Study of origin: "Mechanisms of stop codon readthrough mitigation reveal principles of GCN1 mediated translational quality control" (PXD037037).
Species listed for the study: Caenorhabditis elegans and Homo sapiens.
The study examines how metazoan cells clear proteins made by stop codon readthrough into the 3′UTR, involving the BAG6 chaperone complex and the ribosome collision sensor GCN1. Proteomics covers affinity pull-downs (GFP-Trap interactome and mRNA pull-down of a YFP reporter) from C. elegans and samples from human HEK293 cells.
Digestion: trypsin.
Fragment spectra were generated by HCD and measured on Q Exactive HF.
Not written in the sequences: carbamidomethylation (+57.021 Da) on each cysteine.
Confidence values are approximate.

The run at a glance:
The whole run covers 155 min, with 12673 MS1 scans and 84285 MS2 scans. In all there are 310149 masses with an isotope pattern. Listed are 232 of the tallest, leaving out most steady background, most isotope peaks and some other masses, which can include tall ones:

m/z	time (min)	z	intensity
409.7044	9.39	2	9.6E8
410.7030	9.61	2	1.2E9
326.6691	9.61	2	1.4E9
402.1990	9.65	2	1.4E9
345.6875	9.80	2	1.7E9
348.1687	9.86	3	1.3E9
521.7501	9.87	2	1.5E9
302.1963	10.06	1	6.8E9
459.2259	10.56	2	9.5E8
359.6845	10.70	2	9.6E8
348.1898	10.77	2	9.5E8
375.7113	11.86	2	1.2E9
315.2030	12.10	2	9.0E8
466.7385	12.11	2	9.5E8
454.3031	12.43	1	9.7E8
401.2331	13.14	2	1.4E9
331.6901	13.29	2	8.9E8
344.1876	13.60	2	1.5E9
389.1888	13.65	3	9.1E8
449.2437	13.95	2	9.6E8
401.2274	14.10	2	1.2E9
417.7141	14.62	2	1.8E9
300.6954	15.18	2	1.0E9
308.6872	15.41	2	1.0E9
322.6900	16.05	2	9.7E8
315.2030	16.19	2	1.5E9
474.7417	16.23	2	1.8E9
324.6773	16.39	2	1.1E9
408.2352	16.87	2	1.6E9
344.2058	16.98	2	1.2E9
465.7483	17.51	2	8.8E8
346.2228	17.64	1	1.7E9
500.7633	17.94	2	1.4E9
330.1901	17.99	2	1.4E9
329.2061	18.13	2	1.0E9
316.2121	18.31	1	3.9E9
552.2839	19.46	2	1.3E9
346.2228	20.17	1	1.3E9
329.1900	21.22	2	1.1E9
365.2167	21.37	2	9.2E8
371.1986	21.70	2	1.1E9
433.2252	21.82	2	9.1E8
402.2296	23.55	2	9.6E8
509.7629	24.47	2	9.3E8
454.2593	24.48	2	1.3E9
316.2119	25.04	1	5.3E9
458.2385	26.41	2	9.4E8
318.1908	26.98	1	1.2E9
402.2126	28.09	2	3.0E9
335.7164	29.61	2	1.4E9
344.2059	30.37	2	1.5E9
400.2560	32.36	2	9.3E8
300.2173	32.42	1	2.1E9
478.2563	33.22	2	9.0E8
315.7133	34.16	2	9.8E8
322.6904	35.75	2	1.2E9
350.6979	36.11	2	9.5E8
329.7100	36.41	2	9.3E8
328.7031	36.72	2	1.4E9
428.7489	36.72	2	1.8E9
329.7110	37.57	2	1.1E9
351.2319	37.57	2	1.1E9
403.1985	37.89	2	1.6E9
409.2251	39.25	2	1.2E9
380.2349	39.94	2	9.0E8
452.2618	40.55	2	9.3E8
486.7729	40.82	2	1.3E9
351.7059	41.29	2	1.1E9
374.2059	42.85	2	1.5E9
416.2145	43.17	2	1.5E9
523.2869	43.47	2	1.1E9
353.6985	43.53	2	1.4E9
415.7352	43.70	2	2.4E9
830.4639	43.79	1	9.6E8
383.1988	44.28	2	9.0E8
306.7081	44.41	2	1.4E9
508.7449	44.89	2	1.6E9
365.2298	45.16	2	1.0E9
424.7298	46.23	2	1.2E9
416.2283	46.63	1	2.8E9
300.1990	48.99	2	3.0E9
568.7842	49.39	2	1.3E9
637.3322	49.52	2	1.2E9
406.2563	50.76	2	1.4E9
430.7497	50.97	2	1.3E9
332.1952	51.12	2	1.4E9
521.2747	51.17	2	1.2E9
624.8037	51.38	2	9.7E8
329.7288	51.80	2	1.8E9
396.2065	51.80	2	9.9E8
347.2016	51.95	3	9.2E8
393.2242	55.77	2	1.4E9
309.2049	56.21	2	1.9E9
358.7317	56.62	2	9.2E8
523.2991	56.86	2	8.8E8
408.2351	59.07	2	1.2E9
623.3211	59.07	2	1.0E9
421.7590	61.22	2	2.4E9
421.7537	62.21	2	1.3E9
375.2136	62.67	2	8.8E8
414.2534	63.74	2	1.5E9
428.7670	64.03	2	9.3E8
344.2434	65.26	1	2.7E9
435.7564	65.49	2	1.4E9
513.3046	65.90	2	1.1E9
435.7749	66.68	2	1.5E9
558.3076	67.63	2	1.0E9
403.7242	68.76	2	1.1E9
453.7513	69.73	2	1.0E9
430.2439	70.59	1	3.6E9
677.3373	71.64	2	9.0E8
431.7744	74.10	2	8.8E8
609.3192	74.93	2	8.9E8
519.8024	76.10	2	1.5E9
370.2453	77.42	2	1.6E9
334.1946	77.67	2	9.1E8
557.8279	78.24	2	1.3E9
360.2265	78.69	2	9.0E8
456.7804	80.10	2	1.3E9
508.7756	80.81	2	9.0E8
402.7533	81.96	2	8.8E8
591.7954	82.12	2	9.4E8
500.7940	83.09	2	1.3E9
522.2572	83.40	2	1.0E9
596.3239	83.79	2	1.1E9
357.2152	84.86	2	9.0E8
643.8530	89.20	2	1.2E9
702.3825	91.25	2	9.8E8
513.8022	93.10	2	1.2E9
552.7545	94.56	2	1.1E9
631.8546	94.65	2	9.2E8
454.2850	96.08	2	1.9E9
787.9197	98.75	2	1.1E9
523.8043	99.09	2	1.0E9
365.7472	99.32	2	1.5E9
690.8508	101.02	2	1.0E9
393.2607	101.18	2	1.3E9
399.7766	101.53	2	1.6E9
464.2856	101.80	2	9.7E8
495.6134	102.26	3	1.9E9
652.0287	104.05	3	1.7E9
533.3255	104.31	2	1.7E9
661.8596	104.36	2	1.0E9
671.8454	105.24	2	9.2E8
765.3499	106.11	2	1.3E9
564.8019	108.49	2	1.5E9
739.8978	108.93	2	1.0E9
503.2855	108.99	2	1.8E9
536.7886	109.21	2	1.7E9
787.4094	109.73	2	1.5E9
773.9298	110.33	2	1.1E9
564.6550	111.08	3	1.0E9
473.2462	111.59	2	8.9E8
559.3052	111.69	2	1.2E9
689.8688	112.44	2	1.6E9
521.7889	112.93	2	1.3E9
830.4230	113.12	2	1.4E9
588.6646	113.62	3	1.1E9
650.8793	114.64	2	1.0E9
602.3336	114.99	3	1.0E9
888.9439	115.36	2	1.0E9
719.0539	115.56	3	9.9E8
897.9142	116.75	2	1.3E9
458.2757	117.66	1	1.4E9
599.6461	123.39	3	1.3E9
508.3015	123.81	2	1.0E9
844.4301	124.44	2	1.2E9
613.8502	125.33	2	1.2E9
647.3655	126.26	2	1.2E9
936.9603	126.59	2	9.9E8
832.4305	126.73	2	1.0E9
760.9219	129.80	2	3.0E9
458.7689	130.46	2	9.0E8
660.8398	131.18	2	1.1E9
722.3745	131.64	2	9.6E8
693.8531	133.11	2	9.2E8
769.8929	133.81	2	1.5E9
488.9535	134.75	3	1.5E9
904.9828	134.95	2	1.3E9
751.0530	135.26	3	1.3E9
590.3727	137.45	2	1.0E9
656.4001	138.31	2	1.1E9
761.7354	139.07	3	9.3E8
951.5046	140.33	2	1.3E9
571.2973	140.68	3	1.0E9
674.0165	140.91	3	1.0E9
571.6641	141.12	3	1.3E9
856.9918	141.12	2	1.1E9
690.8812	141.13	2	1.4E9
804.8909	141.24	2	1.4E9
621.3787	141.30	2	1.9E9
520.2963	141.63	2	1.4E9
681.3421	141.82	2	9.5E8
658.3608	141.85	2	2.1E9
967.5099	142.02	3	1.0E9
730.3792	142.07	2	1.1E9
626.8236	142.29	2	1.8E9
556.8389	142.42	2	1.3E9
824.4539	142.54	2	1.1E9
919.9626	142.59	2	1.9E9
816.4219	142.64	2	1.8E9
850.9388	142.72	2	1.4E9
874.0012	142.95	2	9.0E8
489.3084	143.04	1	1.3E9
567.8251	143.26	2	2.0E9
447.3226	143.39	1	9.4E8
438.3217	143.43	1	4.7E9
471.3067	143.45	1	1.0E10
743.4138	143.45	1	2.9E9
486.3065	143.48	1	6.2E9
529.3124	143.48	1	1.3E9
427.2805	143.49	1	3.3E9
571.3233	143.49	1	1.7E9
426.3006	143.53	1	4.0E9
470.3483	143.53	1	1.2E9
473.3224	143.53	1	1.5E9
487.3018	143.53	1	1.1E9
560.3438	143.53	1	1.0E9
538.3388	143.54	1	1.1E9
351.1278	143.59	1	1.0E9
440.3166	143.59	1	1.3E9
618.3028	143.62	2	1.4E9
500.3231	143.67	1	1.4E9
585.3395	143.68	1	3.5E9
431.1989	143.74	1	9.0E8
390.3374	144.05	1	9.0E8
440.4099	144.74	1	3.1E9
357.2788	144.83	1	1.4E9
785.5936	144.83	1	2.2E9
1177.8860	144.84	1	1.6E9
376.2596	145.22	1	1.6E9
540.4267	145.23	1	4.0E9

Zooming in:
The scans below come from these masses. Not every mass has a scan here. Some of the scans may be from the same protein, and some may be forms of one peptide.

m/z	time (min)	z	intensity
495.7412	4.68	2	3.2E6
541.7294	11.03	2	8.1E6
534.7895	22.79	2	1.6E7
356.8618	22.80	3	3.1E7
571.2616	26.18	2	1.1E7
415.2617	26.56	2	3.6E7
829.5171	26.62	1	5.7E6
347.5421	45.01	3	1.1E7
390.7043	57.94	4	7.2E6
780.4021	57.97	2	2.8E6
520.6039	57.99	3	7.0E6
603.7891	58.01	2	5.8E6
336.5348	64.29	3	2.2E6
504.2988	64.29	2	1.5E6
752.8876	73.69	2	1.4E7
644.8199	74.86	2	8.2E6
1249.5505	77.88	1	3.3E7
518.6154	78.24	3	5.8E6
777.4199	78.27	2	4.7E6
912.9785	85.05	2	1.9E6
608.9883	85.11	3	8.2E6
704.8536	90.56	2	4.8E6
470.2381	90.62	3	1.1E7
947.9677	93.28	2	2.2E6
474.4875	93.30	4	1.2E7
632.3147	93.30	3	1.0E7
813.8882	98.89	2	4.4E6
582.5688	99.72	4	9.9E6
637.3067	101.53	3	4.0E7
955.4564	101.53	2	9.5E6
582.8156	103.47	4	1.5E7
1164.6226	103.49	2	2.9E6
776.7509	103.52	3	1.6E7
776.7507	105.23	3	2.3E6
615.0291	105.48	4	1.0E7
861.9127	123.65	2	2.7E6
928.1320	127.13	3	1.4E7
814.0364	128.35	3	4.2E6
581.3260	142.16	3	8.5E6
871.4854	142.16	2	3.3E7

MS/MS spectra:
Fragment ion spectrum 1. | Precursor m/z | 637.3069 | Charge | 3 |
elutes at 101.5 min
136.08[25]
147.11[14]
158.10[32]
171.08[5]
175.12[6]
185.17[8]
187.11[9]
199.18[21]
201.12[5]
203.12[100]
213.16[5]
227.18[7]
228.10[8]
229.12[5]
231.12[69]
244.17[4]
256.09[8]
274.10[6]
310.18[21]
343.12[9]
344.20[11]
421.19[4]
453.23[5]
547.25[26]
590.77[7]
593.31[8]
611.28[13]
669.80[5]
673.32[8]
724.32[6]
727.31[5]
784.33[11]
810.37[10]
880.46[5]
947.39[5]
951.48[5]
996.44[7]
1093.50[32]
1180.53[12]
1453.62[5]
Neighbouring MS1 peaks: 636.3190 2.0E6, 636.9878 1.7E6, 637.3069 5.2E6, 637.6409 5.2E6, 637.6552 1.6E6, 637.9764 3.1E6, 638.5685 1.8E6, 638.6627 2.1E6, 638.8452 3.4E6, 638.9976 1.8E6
Plausible peptides:
- MVILDGTSPGEHSFEYK, near certain
Peaks accounted for: 147.11 y1 +K, 310.18 y2 +Y, 673.32 y5 +SFE, 810.37 y6 +H, 996.44 y8 +GE, 1093.50 y9 +P, 547.25 y9++, 1180.53 y10 +S, 590.77 y10++, 669.80 y12++ +GT, 1453.62 y13 +D, 727.31 y13++, 231.12 b2 +MV, 344.20 b3 +I, 203.12 a2, 185.17 VI-CO internal, 199.18 IL-CO internal, 201.12 LD-CO internal, 213.16 VI internal, 227.18 IL internal, 229.12 LD internal, 256.09 DGT-H2O internal, 274.10 DGT internal, 136.08 immonium Y

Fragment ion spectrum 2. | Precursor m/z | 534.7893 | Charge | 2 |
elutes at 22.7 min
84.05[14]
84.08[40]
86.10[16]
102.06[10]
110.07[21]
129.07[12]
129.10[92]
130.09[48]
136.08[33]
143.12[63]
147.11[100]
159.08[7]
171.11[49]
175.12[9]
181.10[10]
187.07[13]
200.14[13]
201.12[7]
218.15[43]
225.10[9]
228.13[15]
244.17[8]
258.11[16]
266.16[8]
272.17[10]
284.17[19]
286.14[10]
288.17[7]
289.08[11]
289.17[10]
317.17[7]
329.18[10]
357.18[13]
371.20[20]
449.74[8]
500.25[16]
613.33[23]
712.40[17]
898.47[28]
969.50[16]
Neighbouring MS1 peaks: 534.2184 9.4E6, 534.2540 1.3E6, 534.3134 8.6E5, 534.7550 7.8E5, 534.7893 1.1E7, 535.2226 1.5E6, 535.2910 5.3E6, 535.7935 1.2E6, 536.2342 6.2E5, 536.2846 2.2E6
Plausible peptides:
- VAGEVIESHK, near certain
Peaks accounted for: 147.11 y1 +K, 284.17 y2 +H, 371.20 y3 +S, 500.25 y4 +E, 613.33 y5 +I, 712.40 y6 +V, 898.47 y8 +GE, 449.74 y8++, 969.50 y9 +A, 171.11 b2 +VA, 228.13 b3 +G, 357.18 b4 +E, 129.10 y1-H2O, 130.09 y1-NH3, 266.16 y2-H2O, 143.12 a2, 200.14 a3, 329.18 a4, 129.07 AG internal, 159.08 GE-CO internal, 187.07 GE internal, 225.10 SH internal, 258.11 AGE internal, 286.14 GEV internal, 84.05 immonium E-H2O, 84.08 immonium K-NH3, 86.10 immonium L/I, 102.06 immonium E, 110.07 immonium H

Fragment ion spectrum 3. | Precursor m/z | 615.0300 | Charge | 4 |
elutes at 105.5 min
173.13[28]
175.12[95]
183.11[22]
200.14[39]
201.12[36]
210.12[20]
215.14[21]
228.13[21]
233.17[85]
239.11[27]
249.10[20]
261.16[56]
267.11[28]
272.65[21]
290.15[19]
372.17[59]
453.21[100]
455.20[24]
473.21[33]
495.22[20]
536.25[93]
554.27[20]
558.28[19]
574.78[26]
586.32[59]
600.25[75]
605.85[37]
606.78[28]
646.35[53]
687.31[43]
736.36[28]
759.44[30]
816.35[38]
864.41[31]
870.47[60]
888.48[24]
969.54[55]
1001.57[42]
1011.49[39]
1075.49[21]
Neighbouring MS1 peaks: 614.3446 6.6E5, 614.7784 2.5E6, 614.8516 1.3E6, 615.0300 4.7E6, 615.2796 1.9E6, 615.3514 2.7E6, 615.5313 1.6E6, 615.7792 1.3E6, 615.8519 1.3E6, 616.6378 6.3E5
Plausible peptides:
- AYHTVDEADLEHFQSLM(+15.99)YDR at M+1, near certain
Peaks accounted for: 175.12 y1 +R, 290.15 y2 +D, 453.21 y3 +Y, 600.25 y4 +M(+15.99), 1075.49 y8, 606.78 y9++ +H, 372.17 b3 +AYH, 473.21 b4 +T, 687.31 b6 +VD, 816.35 b7 +E, 536.25 y4-CH4SO, 736.36 y6-CH4SO, 1011.49 y8-CH4SO, 574.78 y9-CH4SO++, 455.20 b4-H2O, 554.27 b5-H2O, 495.22 DLEH internal

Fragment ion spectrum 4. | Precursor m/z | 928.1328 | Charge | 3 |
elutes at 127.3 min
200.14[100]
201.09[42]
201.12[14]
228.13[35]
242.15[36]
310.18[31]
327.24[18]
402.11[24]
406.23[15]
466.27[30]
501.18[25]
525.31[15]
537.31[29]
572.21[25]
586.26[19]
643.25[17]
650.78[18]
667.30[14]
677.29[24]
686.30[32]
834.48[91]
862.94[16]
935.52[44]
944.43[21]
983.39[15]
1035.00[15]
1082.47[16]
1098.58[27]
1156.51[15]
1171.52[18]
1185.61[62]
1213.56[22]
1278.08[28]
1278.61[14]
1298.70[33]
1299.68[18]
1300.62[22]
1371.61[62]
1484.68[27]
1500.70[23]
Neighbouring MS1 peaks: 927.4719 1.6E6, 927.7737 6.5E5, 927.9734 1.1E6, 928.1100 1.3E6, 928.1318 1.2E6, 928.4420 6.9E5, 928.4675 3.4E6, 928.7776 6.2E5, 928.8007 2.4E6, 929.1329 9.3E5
Plausible peptides:
- AEIGCQERPDGSAILSYTPTVAGVYK, near certain
Peaks accounted for: 310.18 y2 +YK, 466.27 y4 +GV, 537.31 y5 +A, 834.48 y8 +PTV, 935.52 y9 +T, 1098.58 y10 +Y, 1185.61 y11 +S, 1298.70 y12 +L, 201.09 b2 +AE, 944.43 b8, 1156.51 b10 +PD, 650.78 b12++ +GS, 1371.61 b13 +A, 686.30 b13++, 1484.68 b14 +I, 862.94 y17-NH3++, 201.12 LS internal, 228.13 VAG internal, 525.31 PTVAGV internal

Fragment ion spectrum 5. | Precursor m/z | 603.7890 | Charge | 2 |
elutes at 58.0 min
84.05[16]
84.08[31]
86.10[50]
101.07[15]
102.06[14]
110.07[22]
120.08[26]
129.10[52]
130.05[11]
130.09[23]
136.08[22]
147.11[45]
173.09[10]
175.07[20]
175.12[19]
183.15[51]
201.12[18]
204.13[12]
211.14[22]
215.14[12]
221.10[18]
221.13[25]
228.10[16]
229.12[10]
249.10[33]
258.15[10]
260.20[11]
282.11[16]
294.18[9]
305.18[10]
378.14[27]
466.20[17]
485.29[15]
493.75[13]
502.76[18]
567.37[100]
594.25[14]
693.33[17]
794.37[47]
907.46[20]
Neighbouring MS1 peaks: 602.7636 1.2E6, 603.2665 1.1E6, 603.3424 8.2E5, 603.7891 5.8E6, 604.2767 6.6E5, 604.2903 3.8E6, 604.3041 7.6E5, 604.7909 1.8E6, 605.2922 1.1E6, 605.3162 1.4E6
Plausible peptides:
- DSPLTVQ(+0.98)CTGK, very likely
Peaks accounted for: 147.11 y1 +K, 204.13 y2 +G, 305.18 y3 +T, 594.25 y5 +Q(+0.98)C, 693.33 y6 +V, 794.37 y7 +T, 907.46 y8 +L, 502.76 y9++ +P, 129.10 y1-H2O, 130.09 y1-NH3, 493.75 y9-H2O++, 282.11 b3-H2O, 175.07 a2, 84.08 immonium K-NH3, 86.10 immonium L/I

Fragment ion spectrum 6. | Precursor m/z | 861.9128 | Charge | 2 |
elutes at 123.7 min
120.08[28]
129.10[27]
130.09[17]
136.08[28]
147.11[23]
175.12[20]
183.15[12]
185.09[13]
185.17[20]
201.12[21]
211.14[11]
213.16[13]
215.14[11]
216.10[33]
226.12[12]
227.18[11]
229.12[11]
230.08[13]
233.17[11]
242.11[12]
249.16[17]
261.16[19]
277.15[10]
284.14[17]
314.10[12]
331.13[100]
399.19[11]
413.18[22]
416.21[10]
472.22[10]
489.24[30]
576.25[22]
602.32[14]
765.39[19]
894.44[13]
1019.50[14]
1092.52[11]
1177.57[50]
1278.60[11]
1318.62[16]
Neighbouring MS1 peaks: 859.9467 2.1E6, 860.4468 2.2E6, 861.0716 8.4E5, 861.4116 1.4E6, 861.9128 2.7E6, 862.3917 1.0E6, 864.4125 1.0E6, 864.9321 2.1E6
Plausible peptides:
- TNDLTPWEYINNNK at M+1, near certain
Peaks accounted for: 147.11 y1 +K, 261.16 y2 +N, 489.24 y4 +NN, 602.32 y5 +I, 765.39 y6 +Y, 894.44 y7 +E, 1177.57 y9 +PW, 1278.60 y10 +T, 216.10 b2 +TN, 331.13 b3 +D, 129.10 y1-H2O, 130.09 y1-NH3, 472.22 y4-NH3, 314.10 b3-NH3, 201.12 DL-CO internal, 215.14 LT internal, 229.12 DL internal, 230.08 ND internal, 249.16 YI-CO internal, 277.15 YI internal, 413.18 PWE internal, 576.25 PWEY internal, 136.08 immonium Y

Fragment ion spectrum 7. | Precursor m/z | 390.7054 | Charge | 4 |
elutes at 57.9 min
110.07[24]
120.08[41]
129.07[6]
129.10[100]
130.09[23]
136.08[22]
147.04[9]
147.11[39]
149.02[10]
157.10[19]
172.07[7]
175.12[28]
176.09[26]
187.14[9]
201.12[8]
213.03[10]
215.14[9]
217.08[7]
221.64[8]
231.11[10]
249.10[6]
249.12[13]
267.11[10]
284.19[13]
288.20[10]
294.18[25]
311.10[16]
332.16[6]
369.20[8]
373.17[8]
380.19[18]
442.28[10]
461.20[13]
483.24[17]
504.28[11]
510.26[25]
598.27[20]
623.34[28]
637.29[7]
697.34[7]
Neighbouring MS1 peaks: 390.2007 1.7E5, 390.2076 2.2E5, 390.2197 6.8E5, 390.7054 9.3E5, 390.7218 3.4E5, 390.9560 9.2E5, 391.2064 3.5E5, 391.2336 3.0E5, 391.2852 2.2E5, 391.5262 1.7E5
Plausible peptides:
- LEHIQELVDNGHR, near certain
Peaks accounted for: 175.12 y1 +R, 369.20 y3 +GH, 483.24 y4 +N, 598.27 y5 +D, 697.34 y6 +V, 380.19 b3 +LEH, 215.14 a2, 110.07 immonium H

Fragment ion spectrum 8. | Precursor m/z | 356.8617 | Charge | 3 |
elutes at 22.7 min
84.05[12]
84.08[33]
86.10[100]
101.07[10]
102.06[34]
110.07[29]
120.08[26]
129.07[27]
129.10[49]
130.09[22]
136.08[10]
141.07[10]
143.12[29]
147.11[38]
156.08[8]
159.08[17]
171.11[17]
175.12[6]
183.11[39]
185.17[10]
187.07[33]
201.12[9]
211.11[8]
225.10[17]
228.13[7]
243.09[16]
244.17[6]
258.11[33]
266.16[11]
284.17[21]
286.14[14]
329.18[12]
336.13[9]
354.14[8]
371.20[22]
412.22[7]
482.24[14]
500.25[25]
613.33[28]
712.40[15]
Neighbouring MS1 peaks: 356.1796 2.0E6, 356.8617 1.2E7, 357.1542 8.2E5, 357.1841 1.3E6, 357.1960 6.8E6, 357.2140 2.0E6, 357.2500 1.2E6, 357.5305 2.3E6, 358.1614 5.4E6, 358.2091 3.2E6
The same neutral mass as scan 2, at another charge and at about the same time. Recurring here: that scan's b2, b3, y1, y2, y3, y4, y5 and y6.
Plausible peptides:
- VAGEVIESHK, near certain
Peaks accounted for: 147.11 y1 +K, 284.17 y2 +H, 371.20 y3 +S, 500.25 y4 +E, 613.33 y5 +I, 712.40 y6 +V, 171.11 b2 +VA, 228.13 b3 +G, 129.10 y1-H2O, 130.09 y1-NH3, 266.16 y2-H2O, 482.24 y4-H2O, 412.22 y7-H2O++, 143.12 a2, 101.07 AG-CO internal, 129.07 AG internal, 159.08 GE-CO internal, 187.07 GE internal, 225.10 SH internal, 258.11 AGE internal, 286.14 GEV internal, 336.13 ESH-H2O internal, 354.14 ESH internal, 84.05 immonium E-H2O, 84.08 immonium K-NH3, 86.10 immonium L/I, 102.06 immonium E, 110.07 immonium H

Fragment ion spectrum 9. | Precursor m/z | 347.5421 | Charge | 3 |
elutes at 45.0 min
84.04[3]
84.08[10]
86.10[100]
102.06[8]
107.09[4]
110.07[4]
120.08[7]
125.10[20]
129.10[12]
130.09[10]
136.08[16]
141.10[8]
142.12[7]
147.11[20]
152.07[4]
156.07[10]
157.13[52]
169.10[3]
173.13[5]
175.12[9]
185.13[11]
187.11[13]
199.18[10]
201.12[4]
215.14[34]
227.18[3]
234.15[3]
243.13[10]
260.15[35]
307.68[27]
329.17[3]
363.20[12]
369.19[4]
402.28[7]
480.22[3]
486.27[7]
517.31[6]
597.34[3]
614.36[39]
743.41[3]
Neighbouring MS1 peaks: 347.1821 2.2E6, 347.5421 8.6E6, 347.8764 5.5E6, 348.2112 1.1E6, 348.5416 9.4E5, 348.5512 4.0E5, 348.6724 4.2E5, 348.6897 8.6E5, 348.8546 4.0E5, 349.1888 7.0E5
Plausible peptides:
- ALLEPDRVK, near certain
Peaks accounted for: 147.11 y1 +K, 402.28 y3 +RV, 517.31 y4 +D, 614.36 y5 +P, 307.68 y5++, 743.41 y6 +E, 185.13 b2 +AL, 129.10 y1-H2O, 130.09 y1-NH3, 363.20 y6-H2O++, 157.13 a2, 199.18 LL-CO internal, 215.14 LE-CO internal, 227.18 LL internal, 243.13 LE internal, 369.19 PDR internal, 84.04 immonium E-H2O, 84.08 immonium K-NH3, 86.10 immonium L/I, 102.06 immonium E

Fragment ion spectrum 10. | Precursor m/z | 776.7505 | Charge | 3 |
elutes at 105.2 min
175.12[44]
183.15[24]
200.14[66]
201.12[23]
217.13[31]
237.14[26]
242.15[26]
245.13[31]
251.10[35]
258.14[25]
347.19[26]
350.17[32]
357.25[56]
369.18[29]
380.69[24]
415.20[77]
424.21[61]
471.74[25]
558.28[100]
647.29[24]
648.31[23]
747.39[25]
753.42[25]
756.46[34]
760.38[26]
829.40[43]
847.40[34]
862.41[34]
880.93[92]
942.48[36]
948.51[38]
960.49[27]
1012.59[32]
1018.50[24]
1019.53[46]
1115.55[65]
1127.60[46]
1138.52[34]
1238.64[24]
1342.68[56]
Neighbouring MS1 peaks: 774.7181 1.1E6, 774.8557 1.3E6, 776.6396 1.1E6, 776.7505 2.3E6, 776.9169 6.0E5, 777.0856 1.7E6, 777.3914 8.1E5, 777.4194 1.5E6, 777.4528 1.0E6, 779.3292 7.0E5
Plausible peptides:
- VHGSHELSILQN(+0.98)GAQLQGTPIK, very likely
Peaks accounted for: 357.25 y3 +PIK, 756.46 y7, 1012.59 y10 +GAQ, 1127.60 y11 +N(+0.98), 237.14 b2 +VH, 647.29 b6, 760.38 b7 +L, 380.69 b7++, 847.40 b8 +S, 424.21 b8++, 960.49 b9 +I, 1238.64 y12-NH3, 829.40 b8-H2O, 415.20 b8-H2O++, 942.48 b9-H2O, 471.74 b9-H2O++

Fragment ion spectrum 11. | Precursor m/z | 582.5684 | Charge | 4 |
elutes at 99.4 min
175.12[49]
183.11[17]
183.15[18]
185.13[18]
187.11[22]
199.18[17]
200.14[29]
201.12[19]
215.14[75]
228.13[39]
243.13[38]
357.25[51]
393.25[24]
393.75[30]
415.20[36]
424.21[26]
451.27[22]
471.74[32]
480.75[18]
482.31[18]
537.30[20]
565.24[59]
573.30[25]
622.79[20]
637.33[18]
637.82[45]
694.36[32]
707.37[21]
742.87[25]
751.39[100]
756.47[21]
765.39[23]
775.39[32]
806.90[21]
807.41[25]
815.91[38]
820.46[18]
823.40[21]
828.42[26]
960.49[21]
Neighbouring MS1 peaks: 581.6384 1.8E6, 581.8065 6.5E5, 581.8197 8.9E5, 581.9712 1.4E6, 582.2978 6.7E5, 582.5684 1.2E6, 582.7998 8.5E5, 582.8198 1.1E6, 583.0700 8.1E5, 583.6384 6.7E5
Relative to scan 10, the neutral mass is about 0.99 Da lighter. The peaks in common include that scan's b8++, b9, y3 and y7.
Plausible peptides:
- VHGSHELSILQNGAQLQGTPIK, toss-up
Peaks accounted for: 357.25 y3 +PIK, 756.47 y7, 424.21 b8++, 960.49 b9 +I, 480.75 b9++, 537.30 b10++ +L, 415.20 b8-H2O++, 471.74 b9-H2O++

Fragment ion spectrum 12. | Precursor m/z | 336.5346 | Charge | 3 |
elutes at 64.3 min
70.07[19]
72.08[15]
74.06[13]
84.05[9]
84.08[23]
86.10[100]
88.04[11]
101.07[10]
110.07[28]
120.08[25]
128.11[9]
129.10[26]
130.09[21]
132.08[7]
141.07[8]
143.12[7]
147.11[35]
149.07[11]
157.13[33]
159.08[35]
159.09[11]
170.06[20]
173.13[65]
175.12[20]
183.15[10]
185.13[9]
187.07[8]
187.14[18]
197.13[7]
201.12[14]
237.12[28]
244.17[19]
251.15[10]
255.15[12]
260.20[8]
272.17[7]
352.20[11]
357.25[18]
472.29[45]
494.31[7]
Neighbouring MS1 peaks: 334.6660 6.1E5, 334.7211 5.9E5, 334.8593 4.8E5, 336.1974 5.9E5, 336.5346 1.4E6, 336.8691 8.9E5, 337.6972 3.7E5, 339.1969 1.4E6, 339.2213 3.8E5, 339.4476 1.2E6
Plausible peptides:
- DAITLHPIK, near certain
Peaks accounted for: 147.11 y1 +K, 74.06 y1++, 260.20 y2 +I, 357.25 y3 +P, 494.31 y4 +H, 187.07 b2 +DA, 129.10 y1-H2O, 130.09 y1-NH3, 88.04 a1, 159.08 a2, 352.20 TLH internal, 70.07 immonium P, 84.08 immonium K-NH3, 86.10 immonium L/I, 110.07 immonium H

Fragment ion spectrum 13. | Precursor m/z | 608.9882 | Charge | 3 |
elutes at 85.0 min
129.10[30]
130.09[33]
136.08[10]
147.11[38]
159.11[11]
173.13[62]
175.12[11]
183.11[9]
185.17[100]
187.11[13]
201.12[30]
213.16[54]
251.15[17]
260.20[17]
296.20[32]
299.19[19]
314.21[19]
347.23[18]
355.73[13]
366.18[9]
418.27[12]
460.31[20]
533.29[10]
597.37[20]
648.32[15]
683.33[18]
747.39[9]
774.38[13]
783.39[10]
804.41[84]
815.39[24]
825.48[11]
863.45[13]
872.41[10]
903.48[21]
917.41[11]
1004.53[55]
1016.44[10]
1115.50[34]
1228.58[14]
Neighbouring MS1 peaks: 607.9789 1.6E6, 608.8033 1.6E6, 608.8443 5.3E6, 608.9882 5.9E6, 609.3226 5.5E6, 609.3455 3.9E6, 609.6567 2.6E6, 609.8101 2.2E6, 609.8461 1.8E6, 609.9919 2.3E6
Plausible peptides:
- VSIRDEDGQDIHLSLK, near certain
Peaks accounted for: 147.11 y1 +K, 260.20 y2 +L, 347.23 y3 +S, 460.31 y4 +L, 597.37 y5 +H, 299.19 y5++, 355.73 y6++ +I, 825.48 y7 +D, 863.45 y15++, 187.11 b2 +VS, 815.39 b7, 872.41 b8 +G, 1115.50 b10 +QD, 1228.58 b11 +I, 683.33 b12++ +H, 783.39 b14++ +LS, 129.10 y1-H2O, 130.09 y1-NH3, 774.38 b14-H2O++, 159.11 a2, 366.18 DIH internal
Likely also present: LVTVGVDDSAIK, charge 2, m/z 608.84; its peaks: 213.16 b2, 314.21 b3, 418.27 y4, 533.29 y5, 648.32 y6, 747.39 y7, 804.41 y8, 903.48 y9, 1004.53 y10

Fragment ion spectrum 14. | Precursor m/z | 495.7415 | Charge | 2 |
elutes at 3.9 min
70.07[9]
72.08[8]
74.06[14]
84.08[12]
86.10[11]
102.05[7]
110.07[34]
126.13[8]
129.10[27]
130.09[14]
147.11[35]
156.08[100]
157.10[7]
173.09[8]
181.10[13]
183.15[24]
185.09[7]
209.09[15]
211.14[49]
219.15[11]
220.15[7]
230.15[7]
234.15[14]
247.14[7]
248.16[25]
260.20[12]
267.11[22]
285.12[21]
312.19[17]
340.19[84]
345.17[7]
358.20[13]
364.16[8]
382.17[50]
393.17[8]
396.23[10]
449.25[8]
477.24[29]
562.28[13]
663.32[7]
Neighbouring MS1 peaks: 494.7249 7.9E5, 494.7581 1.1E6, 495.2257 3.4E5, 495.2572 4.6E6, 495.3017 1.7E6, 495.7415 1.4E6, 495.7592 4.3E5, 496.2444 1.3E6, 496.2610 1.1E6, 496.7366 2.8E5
Plausible peptides:
- EPTTAQESK, near certain
Peaks accounted for: 147.11 y1 +K, 234.15 y2 +S, 562.28 y5 +AQE, 663.32 y6 +T, 129.10 y1-H2O, 130.09 y1-NH3, 345.17 y3-H2O, 209.09 b2-H2O, 102.05 a1, 70.07 immonium P, 74.06 immonium T, 84.08 immonium K-NH3

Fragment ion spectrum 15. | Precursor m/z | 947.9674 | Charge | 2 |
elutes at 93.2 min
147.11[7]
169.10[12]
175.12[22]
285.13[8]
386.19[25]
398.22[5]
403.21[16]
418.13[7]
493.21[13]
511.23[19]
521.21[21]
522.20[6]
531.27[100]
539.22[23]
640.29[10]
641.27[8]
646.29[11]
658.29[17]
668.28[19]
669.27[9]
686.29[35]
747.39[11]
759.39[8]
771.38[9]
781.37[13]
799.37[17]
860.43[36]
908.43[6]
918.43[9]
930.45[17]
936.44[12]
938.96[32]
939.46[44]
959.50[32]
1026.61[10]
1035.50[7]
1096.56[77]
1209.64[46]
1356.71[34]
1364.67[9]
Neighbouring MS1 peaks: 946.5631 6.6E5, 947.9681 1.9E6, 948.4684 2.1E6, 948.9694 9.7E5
Plausible peptides:
- ETGNHFIHVTLDGAPMR, near certain
Peaks accounted for: 175.12 y1 +R, 403.21 y3 +PM, 531.27 y5 +GA, 646.29 y6 +D, 759.39 y7 +L, 860.43 y8 +T, 959.50 y9 +V, 1096.56 y10 +H, 1209.64 y11 +I, 1356.71 y12 +F, 747.39 y13++ +H, 539.22 b5, 686.29 b6 +F, 799.37 b7 +I, 936.44 b8 +H, 1035.50 b9 +V, 1364.67 b12 +TLD, 386.19 y3-NH3, 521.21 b5-H2O, 668.28 b6-H2O, 669.27 b6-NH3, 781.37 b7-H2O, 918.43 b8-H2O, 511.23 a5, 771.38 a7, 908.43 a8, 938.96 p-H2O++, 939.46 p-NH3++, 169.10 AP internal, 285.13 HF internal, 398.22 HFI internal

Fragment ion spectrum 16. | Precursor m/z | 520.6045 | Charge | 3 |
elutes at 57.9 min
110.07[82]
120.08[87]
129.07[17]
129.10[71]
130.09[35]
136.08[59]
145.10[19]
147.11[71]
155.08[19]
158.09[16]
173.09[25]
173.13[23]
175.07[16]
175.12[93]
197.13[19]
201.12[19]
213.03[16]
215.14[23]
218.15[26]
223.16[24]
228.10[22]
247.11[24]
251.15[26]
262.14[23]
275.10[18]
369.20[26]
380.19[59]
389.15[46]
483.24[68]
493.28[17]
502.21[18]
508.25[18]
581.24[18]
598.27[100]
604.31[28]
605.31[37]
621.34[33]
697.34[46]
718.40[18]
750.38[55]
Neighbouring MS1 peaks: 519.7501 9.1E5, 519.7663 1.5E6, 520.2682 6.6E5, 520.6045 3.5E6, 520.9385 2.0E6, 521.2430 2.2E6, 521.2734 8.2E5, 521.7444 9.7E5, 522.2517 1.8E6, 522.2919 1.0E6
The same neutral mass as scan 7, in a different charge state and at about the same time. The peaks in common include that scan's b3, y1, y3, y4, y5 and y6.
Plausible peptides:
- LEHIQELVDNGHR, near certain
Peaks accounted for: 175.12 y1 +R, 369.20 y3 +GH, 483.24 y4 +N, 598.27 y5 +D, 697.34 y6 +V, 380.19 b3 +LEH, 493.28 b4 +I, 621.34 b5 +Q, 750.38 b6 +E, 158.09 y1-NH3, 581.24 y5-NH3, 604.31 b5-NH3, 215.14 a2, 223.16 HI-CO internal, 251.15 HI internal, 508.25 EHIQ internal, 110.07 immonium H

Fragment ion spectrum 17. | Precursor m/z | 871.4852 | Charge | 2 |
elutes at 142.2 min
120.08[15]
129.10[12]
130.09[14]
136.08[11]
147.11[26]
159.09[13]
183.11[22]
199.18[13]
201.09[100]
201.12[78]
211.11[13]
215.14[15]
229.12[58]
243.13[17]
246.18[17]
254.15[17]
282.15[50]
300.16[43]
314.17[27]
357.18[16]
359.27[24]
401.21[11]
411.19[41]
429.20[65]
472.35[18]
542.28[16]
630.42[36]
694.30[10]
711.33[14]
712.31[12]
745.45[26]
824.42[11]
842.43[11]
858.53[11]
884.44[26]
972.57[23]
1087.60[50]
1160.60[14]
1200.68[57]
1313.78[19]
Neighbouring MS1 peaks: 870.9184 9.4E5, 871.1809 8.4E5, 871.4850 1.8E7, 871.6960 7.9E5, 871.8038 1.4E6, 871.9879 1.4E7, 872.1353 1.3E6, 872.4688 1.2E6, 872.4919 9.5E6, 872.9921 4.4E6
Plausible peptides:
- EVAEIIDNLDGTILVK, near certain
Peaks accounted for: 147.11 y1 +K, 246.18 y2 +V, 359.27 y3 +L, 472.35 y4 +I, 630.42 y6 +GT, 745.45 y7 +D, 858.53 y8 +L, 972.57 y9 +N, 1087.60 y10 +D, 1200.68 y11 +I, 1313.78 y12 +I, 229.12 b2 +EV, 300.16 b3 +A, 429.20 b4 +E, 542.28 b5 +I, 884.44 b8 +IDN, 129.10 y1-H2O, 130.09 y1-NH3, 211.11 b2-H2O, 282.15 b3-H2O, 411.19 b4-H2O, 201.12 a2, 401.21 a4, 201.09 AE internal, 215.14 TI internal, 243.13 EI internal, 314.17 AEI internal

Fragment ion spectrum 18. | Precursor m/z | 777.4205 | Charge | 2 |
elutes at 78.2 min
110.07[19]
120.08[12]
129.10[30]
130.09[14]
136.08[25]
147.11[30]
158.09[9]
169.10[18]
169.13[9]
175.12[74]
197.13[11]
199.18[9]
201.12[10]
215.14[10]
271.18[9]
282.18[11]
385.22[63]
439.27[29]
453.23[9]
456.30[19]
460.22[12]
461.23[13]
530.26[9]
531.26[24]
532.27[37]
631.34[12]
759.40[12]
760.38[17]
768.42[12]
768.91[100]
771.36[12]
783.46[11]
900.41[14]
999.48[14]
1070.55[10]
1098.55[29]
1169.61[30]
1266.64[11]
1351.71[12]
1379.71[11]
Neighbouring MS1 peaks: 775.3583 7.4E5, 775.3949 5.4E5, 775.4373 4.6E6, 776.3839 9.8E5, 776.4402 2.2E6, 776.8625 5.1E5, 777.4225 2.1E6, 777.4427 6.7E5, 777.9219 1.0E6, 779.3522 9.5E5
Plausible peptides:
- RLDQEEEVVPAIR, near certain
Peaks accounted for: 175.12 y1 +R, 456.30 y4 +PAI, 783.46 y7 +EVV, 1169.61 y10 +QEE, 385.22 b3 +RLD, 771.36 b6 +QEE, 900.41 b7 +E, 999.48 b8 +V, 1098.55 b9 +V, 1266.64 b11 +PA, 1379.71 b12 +I, 158.09 y1-NH3, 271.18 y2-NH3, 439.27 y4-NH3, 1070.55 a9, 1351.71 a12, 768.42 p-H2O++, 768.91 p-NH3++, 169.10 PA internal, 169.13 VP-CO internal, 197.13 VP internal, 282.18 PAI internal

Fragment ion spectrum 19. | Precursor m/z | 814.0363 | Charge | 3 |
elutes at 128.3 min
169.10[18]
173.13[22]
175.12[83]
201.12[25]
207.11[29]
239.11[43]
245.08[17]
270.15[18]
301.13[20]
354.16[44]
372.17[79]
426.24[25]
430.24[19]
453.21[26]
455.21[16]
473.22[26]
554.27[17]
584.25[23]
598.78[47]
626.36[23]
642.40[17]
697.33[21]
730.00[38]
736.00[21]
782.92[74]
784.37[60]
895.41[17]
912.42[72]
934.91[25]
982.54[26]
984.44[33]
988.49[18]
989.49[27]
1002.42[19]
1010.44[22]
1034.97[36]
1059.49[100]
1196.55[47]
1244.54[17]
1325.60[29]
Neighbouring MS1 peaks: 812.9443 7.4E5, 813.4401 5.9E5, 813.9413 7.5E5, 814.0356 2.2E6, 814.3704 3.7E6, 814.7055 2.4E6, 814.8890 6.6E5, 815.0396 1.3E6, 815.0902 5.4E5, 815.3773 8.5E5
Plausible peptides:
- AYHTVDEADLEHFQSLMYDR, near certain
Peaks accounted for: 175.12 y1 +R, 453.21 y3 +YD, 584.25 y4 +M, 697.33 y5 +L, 784.37 y6 +S, 912.42 y7 +Q, 1059.49 y8 +F, 1196.55 y9 +H, 598.78 y9++, 1325.60 y10 +E, 934.91 y15++, 984.44 y16++ +V, 1034.97 y17++ +T, 736.00 y18+++ +H, 372.17 b3 +AYH, 473.22 b4 +T, 1002.42 b9, 1244.54 b11 +LE, 895.41 y7-NH3, 354.16 b3-H2O, 455.21 b4-H2O, 554.27 b5-H2O, 207.11 a2, 173.13 TV-CO internal, 201.12 TV internal, 239.11 HT internal, 245.08 DE internal, 301.13 YH internal

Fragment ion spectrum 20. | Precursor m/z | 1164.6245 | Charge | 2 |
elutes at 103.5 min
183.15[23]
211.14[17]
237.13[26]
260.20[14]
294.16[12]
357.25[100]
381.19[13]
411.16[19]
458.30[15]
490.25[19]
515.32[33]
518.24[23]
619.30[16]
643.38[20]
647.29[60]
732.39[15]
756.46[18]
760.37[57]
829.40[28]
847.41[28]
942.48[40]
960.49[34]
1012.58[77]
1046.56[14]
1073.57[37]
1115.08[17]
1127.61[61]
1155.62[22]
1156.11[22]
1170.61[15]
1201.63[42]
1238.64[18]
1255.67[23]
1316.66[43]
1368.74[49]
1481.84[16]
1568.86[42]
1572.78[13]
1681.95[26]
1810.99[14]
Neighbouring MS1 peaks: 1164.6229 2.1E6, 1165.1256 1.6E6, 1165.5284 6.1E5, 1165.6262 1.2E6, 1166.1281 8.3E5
Same neutral mass as scan 10, at another charge, but 2 min earlier. Recurring here: that scan's b6, b7, b8, b9, y3, y7, y10 and y11.
Plausible peptides:
- VHGSHELSILQN(+0.98)GAQLQGTPIK, near certain
Peaks accounted for: 260.20 y2 +IK, 357.25 y3 +P, 458.30 y4 +T, 515.32 y5 +G, 643.38 y6 +Q, 756.46 y7 +L, 1012.58 y10 +GAQ, 1127.61 y11 +N(+0.98), 1255.67 y12 +Q, 1368.74 y13 +L, 1481.84 y14 +I, 1568.86 y15 +S, 1681.95 y16 +L, 1810.99 y17 +E, 1046.56 y20++ +GSH, 1115.08 y21++ +H, 237.13 b2 +VH, 294.16 b3 +G, 381.19 b4 +S, 518.24 b5 +H, 647.29 b6 +E, 760.37 b7 +L, 847.41 b8 +S, 960.49 b9 +I, 1073.57 b10 +L, 1201.63 b11 +Q, 1316.66 b12 +N(+0.98), 1572.78 b15 +GAQ, 1238.64 y12-NH3, 829.40 b8-H2O, 942.48 b9-H2O, 490.25 a5, 619.30 a6, 1155.62 p-H2O++, 1156.11 p-NH3++, 183.15 PI-CO internal, 211.14 PI internal, 411.16 GSHE internal

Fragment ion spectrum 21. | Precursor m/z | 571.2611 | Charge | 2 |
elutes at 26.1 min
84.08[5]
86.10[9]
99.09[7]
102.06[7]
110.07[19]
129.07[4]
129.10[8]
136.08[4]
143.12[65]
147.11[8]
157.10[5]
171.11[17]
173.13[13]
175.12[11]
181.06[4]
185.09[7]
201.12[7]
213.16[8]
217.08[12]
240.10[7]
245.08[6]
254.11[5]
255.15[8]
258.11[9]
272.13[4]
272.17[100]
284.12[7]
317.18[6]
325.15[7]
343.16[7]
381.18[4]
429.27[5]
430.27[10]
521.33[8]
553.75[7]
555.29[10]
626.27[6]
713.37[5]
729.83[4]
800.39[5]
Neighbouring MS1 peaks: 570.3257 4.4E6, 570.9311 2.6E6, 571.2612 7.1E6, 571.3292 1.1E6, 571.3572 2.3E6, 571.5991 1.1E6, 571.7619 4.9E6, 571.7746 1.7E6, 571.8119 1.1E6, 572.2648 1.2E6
Plausible peptides:
- DEPSSAPADPR, very likely
Peaks accounted for: 175.12 y1 +R, 272.17 y2 +P, 555.29 y5 +PAD, 800.39 y8 +SSA, 245.08 b2 +DE, 255.15 y2-NH3, 217.08 a2, 254.11 PSS-H2O internal, 272.13 PSS internal, 284.12 PAD internal, 343.16 PSSA internal, 102.06 immonium E

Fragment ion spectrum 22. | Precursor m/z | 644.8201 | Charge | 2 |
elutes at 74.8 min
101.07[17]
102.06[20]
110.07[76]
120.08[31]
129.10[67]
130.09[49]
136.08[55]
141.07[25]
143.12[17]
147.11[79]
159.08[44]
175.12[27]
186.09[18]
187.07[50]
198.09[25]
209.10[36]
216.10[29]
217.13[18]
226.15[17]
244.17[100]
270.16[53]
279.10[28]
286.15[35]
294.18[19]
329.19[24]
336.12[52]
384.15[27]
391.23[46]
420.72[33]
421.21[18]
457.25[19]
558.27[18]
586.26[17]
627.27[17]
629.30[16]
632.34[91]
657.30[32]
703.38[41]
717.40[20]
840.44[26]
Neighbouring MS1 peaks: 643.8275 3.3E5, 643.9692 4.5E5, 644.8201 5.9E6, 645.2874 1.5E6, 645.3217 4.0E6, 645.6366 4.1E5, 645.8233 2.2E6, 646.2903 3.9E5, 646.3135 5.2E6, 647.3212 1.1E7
Plausible peptides:
- YN(+0.98)GIHAPGSPFK, near certain
Peaks accounted for: 147.11 y1 +K, 294.18 y2 +F, 391.23 y3 +P, 632.34 y6 +PGS, 703.38 y7 +A, 840.44 y8 +H, 420.72 y8++, 279.10 b2 +YN(+0.98), 336.12 b3 +G, 586.26 b5 +IH, 657.30 b6 +A, 129.10 y1-H2O, 130.09 y1-NH3, 558.27 a5, 629.30 a6, 209.10 HA internal, 110.07 immonium H, 120.08 immonium F, 136.08 immonium Y

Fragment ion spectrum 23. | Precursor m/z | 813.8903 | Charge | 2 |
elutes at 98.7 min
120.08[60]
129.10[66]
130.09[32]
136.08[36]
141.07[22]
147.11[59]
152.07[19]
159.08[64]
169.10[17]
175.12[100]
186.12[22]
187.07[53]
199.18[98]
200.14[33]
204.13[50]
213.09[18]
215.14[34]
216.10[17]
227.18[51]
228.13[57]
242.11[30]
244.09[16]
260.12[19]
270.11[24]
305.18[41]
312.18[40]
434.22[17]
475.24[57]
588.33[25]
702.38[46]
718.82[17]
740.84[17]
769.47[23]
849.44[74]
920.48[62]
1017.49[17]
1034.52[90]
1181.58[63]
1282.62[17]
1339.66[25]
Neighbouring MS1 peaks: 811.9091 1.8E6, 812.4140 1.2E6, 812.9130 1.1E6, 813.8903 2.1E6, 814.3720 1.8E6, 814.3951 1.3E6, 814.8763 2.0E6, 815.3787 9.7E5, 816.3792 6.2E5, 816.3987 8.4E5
Plausible peptides:
- GETGTFNAFNIYHR, near certain
Peaks accounted for: 175.12 y1 +R, 312.18 y2 +H, 475.24 y3 +Y, 588.33 y4 +I, 849.44 y6 +FN, 920.48 y7 +A, 1034.52 y8 +N, 1181.58 y9 +F, 1339.66 y11 +GT, 187.07 b2 +GE, 1017.49 y8-NH3, 270.11 b3-H2O, 159.08 a2, 260.12 a3, 200.14 NI-CO internal, 228.13 NI internal, 120.08 immonium F, 136.08 immonium Y

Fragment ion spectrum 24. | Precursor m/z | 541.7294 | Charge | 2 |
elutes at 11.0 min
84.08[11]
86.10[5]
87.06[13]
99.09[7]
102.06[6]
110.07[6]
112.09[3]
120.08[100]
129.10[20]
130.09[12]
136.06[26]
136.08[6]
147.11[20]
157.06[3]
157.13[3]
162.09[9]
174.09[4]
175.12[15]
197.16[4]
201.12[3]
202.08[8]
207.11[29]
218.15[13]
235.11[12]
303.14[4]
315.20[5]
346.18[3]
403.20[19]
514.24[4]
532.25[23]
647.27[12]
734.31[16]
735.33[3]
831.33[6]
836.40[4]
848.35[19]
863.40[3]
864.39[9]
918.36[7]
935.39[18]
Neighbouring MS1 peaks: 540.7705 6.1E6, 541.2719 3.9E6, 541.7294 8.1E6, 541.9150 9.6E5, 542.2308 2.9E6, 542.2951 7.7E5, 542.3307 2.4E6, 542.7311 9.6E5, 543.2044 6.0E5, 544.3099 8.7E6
Plausible peptides:
- FSNSDEGGNR, near certain
Peaks accounted for: 175.12 y1 +R, 346.18 y3 +GN, 403.20 y4 +G, 532.25 y5 +E, 647.27 y6 +D, 734.31 y7 +S, 848.35 y8 +N, 935.39 y9 +S, 235.11 b2 +FS, 514.24 y5-H2O, 831.33 y8-NH3, 918.36 y9-NH3, 207.11 a2, 174.09 SN-CO internal, 202.08 SN internal, 87.06 immonium N, 102.06 immonium E, 112.09 immonium R-NH3, 120.08 immonium F

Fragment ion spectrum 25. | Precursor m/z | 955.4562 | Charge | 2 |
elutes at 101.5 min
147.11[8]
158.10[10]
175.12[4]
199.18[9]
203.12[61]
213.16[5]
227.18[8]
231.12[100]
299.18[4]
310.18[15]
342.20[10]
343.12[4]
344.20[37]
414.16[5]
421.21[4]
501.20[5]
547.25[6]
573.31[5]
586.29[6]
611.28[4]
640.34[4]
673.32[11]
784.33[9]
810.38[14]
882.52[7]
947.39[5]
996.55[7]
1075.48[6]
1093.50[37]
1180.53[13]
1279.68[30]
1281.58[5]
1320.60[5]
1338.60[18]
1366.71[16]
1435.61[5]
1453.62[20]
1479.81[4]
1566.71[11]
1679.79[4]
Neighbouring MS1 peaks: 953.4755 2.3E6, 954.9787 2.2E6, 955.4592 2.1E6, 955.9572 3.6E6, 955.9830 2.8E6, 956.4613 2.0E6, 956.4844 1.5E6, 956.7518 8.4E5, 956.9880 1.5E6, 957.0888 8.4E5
The same neutral mass as scan 1, in a different charge state and at about the same time. Shared peaks include that scan's y1, y2, y5, y6, y9, y9++, y10 and y13.
Plausible peptides:
- MVILDGTSPGEHSFEYK, near certain
Peaks accounted for: 147.11 y1 +K, 310.18 y2 +Y, 586.29 y4 +FE, 673.32 y5 +S, 810.38 y6 +H, 1093.50 y9 +PGE, 547.25 y9++, 1180.53 y10 +S, 1281.58 y11 +T, 1338.60 y12 +G, 1453.62 y13 +D, 1566.71 y14 +L, 1679.79 y15 +I, 231.12 b2 +MV, 344.20 b3 +I, 421.21 y3-H2O, 1075.48 y9-H2O, 1435.61 y13-H2O, 203.12 a2, 199.18 IL-CO internal, 213.16 VI internal, 227.18 IL internal, 342.20 ILD internal

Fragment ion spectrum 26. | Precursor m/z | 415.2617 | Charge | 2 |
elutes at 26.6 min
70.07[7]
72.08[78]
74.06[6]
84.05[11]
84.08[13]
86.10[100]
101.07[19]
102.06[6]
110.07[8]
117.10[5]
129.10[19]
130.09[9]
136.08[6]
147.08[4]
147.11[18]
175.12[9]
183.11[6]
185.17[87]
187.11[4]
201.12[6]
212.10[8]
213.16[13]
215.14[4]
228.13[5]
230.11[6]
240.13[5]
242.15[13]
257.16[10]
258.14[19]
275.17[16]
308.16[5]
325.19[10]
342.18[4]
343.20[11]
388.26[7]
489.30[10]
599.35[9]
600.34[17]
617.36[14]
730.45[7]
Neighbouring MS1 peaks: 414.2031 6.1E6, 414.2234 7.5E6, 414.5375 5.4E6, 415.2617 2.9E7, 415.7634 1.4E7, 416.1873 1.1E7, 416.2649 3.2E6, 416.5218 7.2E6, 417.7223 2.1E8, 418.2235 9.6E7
Plausible peptides:
- VIQTIQK, near certain
Peaks accounted for: 147.11 y1 +K, 275.17 y2 +Q, 388.26 y3 +I, 489.30 y4 +T, 617.36 y5 +Q, 730.45 y6 +I, 213.16 b2 +VI, 129.10 y1-H2O, 130.09 y1-NH3, 257.16 y2-H2O, 258.14 y2-NH3, 599.35 y5-H2O, 600.34 y5-NH3, 185.17 a2, 212.10 QT-H2O internal, 215.14 TI internal, 230.11 QT internal, 242.15 IQ internal, 325.19 IQT-H2O internal, 343.20 IQT internal, 72.08 immonium V, 74.06 immonium T, 84.05 immonium Q-NH3, 84.08 immonium K-NH3, 86.10 immonium L/I, 101.07 immonium Q

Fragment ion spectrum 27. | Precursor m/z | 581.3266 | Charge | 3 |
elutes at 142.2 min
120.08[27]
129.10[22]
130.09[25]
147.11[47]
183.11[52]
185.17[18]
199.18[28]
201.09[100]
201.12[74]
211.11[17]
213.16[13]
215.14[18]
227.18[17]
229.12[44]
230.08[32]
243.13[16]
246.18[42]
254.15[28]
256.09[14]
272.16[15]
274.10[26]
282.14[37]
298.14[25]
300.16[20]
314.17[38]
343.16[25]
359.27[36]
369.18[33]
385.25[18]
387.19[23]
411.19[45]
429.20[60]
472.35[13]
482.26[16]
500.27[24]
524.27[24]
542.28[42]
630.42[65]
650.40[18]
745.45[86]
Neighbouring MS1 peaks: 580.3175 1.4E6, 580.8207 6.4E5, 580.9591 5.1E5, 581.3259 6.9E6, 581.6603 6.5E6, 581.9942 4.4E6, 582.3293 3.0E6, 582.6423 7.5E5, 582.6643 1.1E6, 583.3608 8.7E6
Same neutral mass as scan 17, at another charge and at about the same time. Recurring here: that scan's b4, b5, y1, y2, y3, y4, y6 and y7.
Plausible peptides:
- EVAEIIDNLDGTILVK, near certain
Peaks accounted for: 147.11 y1 +K, 246.18 y2 +V, 359.27 y3 +L, 472.35 y4 +I, 630.42 y6 +GT, 745.45 y7 +D, 229.12 b2 +EV, 300.16 b3 +A, 429.20 b4 +E, 542.28 b5 +I, 129.10 y1-H2O, 130.09 y1-NH3, 211.11 b2-H2O, 282.14 b3-H2O, 411.19 b4-H2O, 524.27 b5-H2O, 201.12 a2, 272.16 a3, 185.17 LV-CO internal, 199.18 II-CO internal, 201.09 AE internal, 213.16 LV internal, 215.14 TI internal, 227.18 II internal, 230.08 DN internal, 243.13 EI internal, 256.09 DGT-H2O internal, 274.10 DGT internal, 314.17 AEI internal, 343.16 IDN internal, 385.25 GTIL internal, 387.19 LDGT internal

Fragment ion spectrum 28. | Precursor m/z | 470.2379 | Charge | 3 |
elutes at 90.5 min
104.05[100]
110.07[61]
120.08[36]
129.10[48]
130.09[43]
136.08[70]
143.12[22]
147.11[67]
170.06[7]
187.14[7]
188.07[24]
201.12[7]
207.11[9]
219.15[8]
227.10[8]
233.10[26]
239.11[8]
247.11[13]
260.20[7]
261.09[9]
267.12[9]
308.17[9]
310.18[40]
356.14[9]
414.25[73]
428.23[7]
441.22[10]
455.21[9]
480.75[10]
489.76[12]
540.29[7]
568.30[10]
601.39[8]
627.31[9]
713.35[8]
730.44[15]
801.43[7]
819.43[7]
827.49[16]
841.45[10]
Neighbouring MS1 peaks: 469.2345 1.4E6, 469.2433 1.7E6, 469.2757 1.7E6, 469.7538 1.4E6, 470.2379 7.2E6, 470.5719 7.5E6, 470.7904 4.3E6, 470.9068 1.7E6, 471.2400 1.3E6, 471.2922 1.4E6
Plausible peptides:
- MEGIHTLSVMYK, near certain
Peaks accounted for: 147.11 y1 +K, 310.18 y2 +Y, 441.22 y3 +M, 540.29 y4 +V, 627.31 y5 +S, 841.45 y7 +TL, 489.76 y8++ +H, 261.09 b2 +ME, 129.10 y1-H2O, 130.09 y1-NH3, 480.75 y8-H2O++, 233.10 a2, 201.12 LS internal, 239.11 HT internal, 308.17 GIH internal, 104.05 immonium M, 110.07 immonium H, 136.08 immonium Y

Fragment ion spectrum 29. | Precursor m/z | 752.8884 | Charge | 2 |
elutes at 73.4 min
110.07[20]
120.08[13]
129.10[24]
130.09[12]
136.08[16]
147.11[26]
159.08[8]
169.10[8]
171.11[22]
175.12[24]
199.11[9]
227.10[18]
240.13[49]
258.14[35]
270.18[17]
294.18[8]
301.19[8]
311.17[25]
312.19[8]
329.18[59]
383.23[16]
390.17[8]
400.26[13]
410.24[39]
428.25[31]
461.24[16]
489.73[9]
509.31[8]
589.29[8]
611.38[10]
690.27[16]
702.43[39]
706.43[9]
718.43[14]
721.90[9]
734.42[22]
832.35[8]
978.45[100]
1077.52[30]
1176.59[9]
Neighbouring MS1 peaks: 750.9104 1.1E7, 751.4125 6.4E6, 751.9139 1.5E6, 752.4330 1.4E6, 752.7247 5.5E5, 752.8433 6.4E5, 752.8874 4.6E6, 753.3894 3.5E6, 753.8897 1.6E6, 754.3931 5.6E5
Plausible peptides:
- GTVAVVPEYQGDAAK, near certain
Peaks accounted for: 147.11 y1 +K, 461.24 y5, 589.29 y6 +Q, 978.45 y9 +PEY, 489.73 y9++, 1077.52 y10 +V, 1176.59 y11 +V, 159.08 b2 +GT, 258.14 b3 +V, 329.18 b4 +A, 428.25 b5 +V, 129.10 y1-H2O, 130.09 y1-NH3, 240.13 b3-H2O, 311.17 b4-H2O, 410.24 b5-H2O, 509.31 b6-H2O, 301.19 a4, 400.26 a5, 171.11 VA internal, 199.11 PE-CO internal, 227.10 PE internal, 270.18 VAV internal, 390.17 PEY internal, 690.27 PEYQGD internal, 136.08 immonium Y

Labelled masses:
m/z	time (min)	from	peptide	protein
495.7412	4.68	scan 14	EPTTAQESK	fln-1
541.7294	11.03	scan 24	FSNSDEGGNR	zig-12
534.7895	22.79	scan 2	VAGEVIESHK	fln-1
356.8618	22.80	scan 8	VAGEVIESHK	fln-1
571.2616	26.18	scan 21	DEPSSAPADPR	fln-1
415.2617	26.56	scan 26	VIQTIQK	fln-1
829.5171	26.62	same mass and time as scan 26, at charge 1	VIQTIQK	fln-1
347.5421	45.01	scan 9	ALLEPDRVK	Glucosidase 2 subunit beta (G5EC87)
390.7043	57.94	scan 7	LEHIQELVDNGHR	fln-1
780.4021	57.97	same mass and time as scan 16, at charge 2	LEHIQELVDNGHR	fln-1
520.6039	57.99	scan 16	LEHIQELVDNGHR	fln-1
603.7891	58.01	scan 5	DSPLTVQ(+0.98)CTGK	fln-1
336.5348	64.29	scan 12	DAITLHPIK	sqv-5
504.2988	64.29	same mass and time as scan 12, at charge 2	DAITLHPIK	sqv-5
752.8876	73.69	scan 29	GTVAVVPEYQGDAAK	fln-1
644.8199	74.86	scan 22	YN(+0.98)GIHAPGSPFK	fln-1
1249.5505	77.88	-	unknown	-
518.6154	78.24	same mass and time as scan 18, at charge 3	RLDQEEEVVPAIR	fln-1
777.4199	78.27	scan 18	RLDQEEEVVPAIR	fln-1
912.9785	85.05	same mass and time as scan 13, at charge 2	VSIRDEDGQDIHLSLK	fln-1
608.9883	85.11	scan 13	VSIRDEDGQDIHLSLK	fln-1
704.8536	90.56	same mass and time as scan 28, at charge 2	MEGIHTLSVMYK	fln-1
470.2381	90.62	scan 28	MEGIHTLSVMYK	fln-1
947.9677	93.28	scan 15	ETGNHFIHVTLDGAPMR	fln-1
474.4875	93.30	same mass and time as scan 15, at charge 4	ETGNHFIHVTLDGAPMR	fln-1
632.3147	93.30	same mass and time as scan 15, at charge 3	ETGNHFIHVTLDGAPMR	fln-1
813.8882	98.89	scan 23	GETGTFNAFNIYHR	fln-1
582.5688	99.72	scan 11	VHGSHELSILQNGAQLQGTPIK (uncertain)	fln-1, if the peptide is right
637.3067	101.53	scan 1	MVILDGTSPGEHSFEYK	fln-1
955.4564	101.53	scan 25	MVILDGTSPGEHSFEYK	fln-1
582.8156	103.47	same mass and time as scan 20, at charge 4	VHGSHELSILQN(+0.98)GAQLQGTPIK	fln-1
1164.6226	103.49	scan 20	VHGSHELSILQN(+0.98)GAQLQGTPIK	fln-1
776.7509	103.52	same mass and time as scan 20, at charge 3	VHGSHELSILQN(+0.98)GAQLQGTPIK	fln-1
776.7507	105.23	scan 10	VHGSHELSILQN(+0.98)GAQLQGTPIK	fln-1
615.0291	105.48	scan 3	AYHTVDEADLEHFQSLM(+15.99)YDR at M+1	Glucosidase 2 subunit beta (G5EC87)
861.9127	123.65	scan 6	TNDLTPWEYINNNK at M+1	sqv-5
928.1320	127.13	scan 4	AEIGCQERPDGSAILSYTPTVAGVYK	fln-1
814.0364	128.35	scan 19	AYHTVDEADLEHFQSLMYDR	Glucosidase 2 subunit beta (G5EC87)
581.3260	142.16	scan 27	EVAEIIDNLDGTILVK	fln-1
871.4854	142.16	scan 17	EVAEIIDNLDGTILVK	fln-1

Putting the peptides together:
- Scans 1, 2, 4, 5, 7, 8, 10, 13, 14, 15, 16, 17, 18, 20, 21, 22, 23, 25, 26, 27, 28 and 29: 17 peptides of Calponin-homology (CH) domain-containing protein (fln-1, U4PBJ9). These scans cover residues 6-18, 294-309, 401-417, 531-540, 590-615, 1276-1288, 1354-1364, 1372-1380, 1431-1446, 1451-1472, 1741-1751, 1756-1762, 1822-1833, 1867-1880, 2013-2029, 2117-2128 and 2158-2172 of its 2259 residues. Scan 11 may belong here too.
- Scans 3, 9 and 19: 2 peptides of Glucosidase 2 subunit beta (CELE_ZK1307.8, G5EC87). These scans cover residues 176-184 and 260-279 of its 507 residues.
- Scans 6 and 12: 2 peptides of Chondroitin sulfate synthase sqv-5 (sqv-5, Q7Z1Z1). These scans cover residues 295-303 and 350-363 of its 736 residues.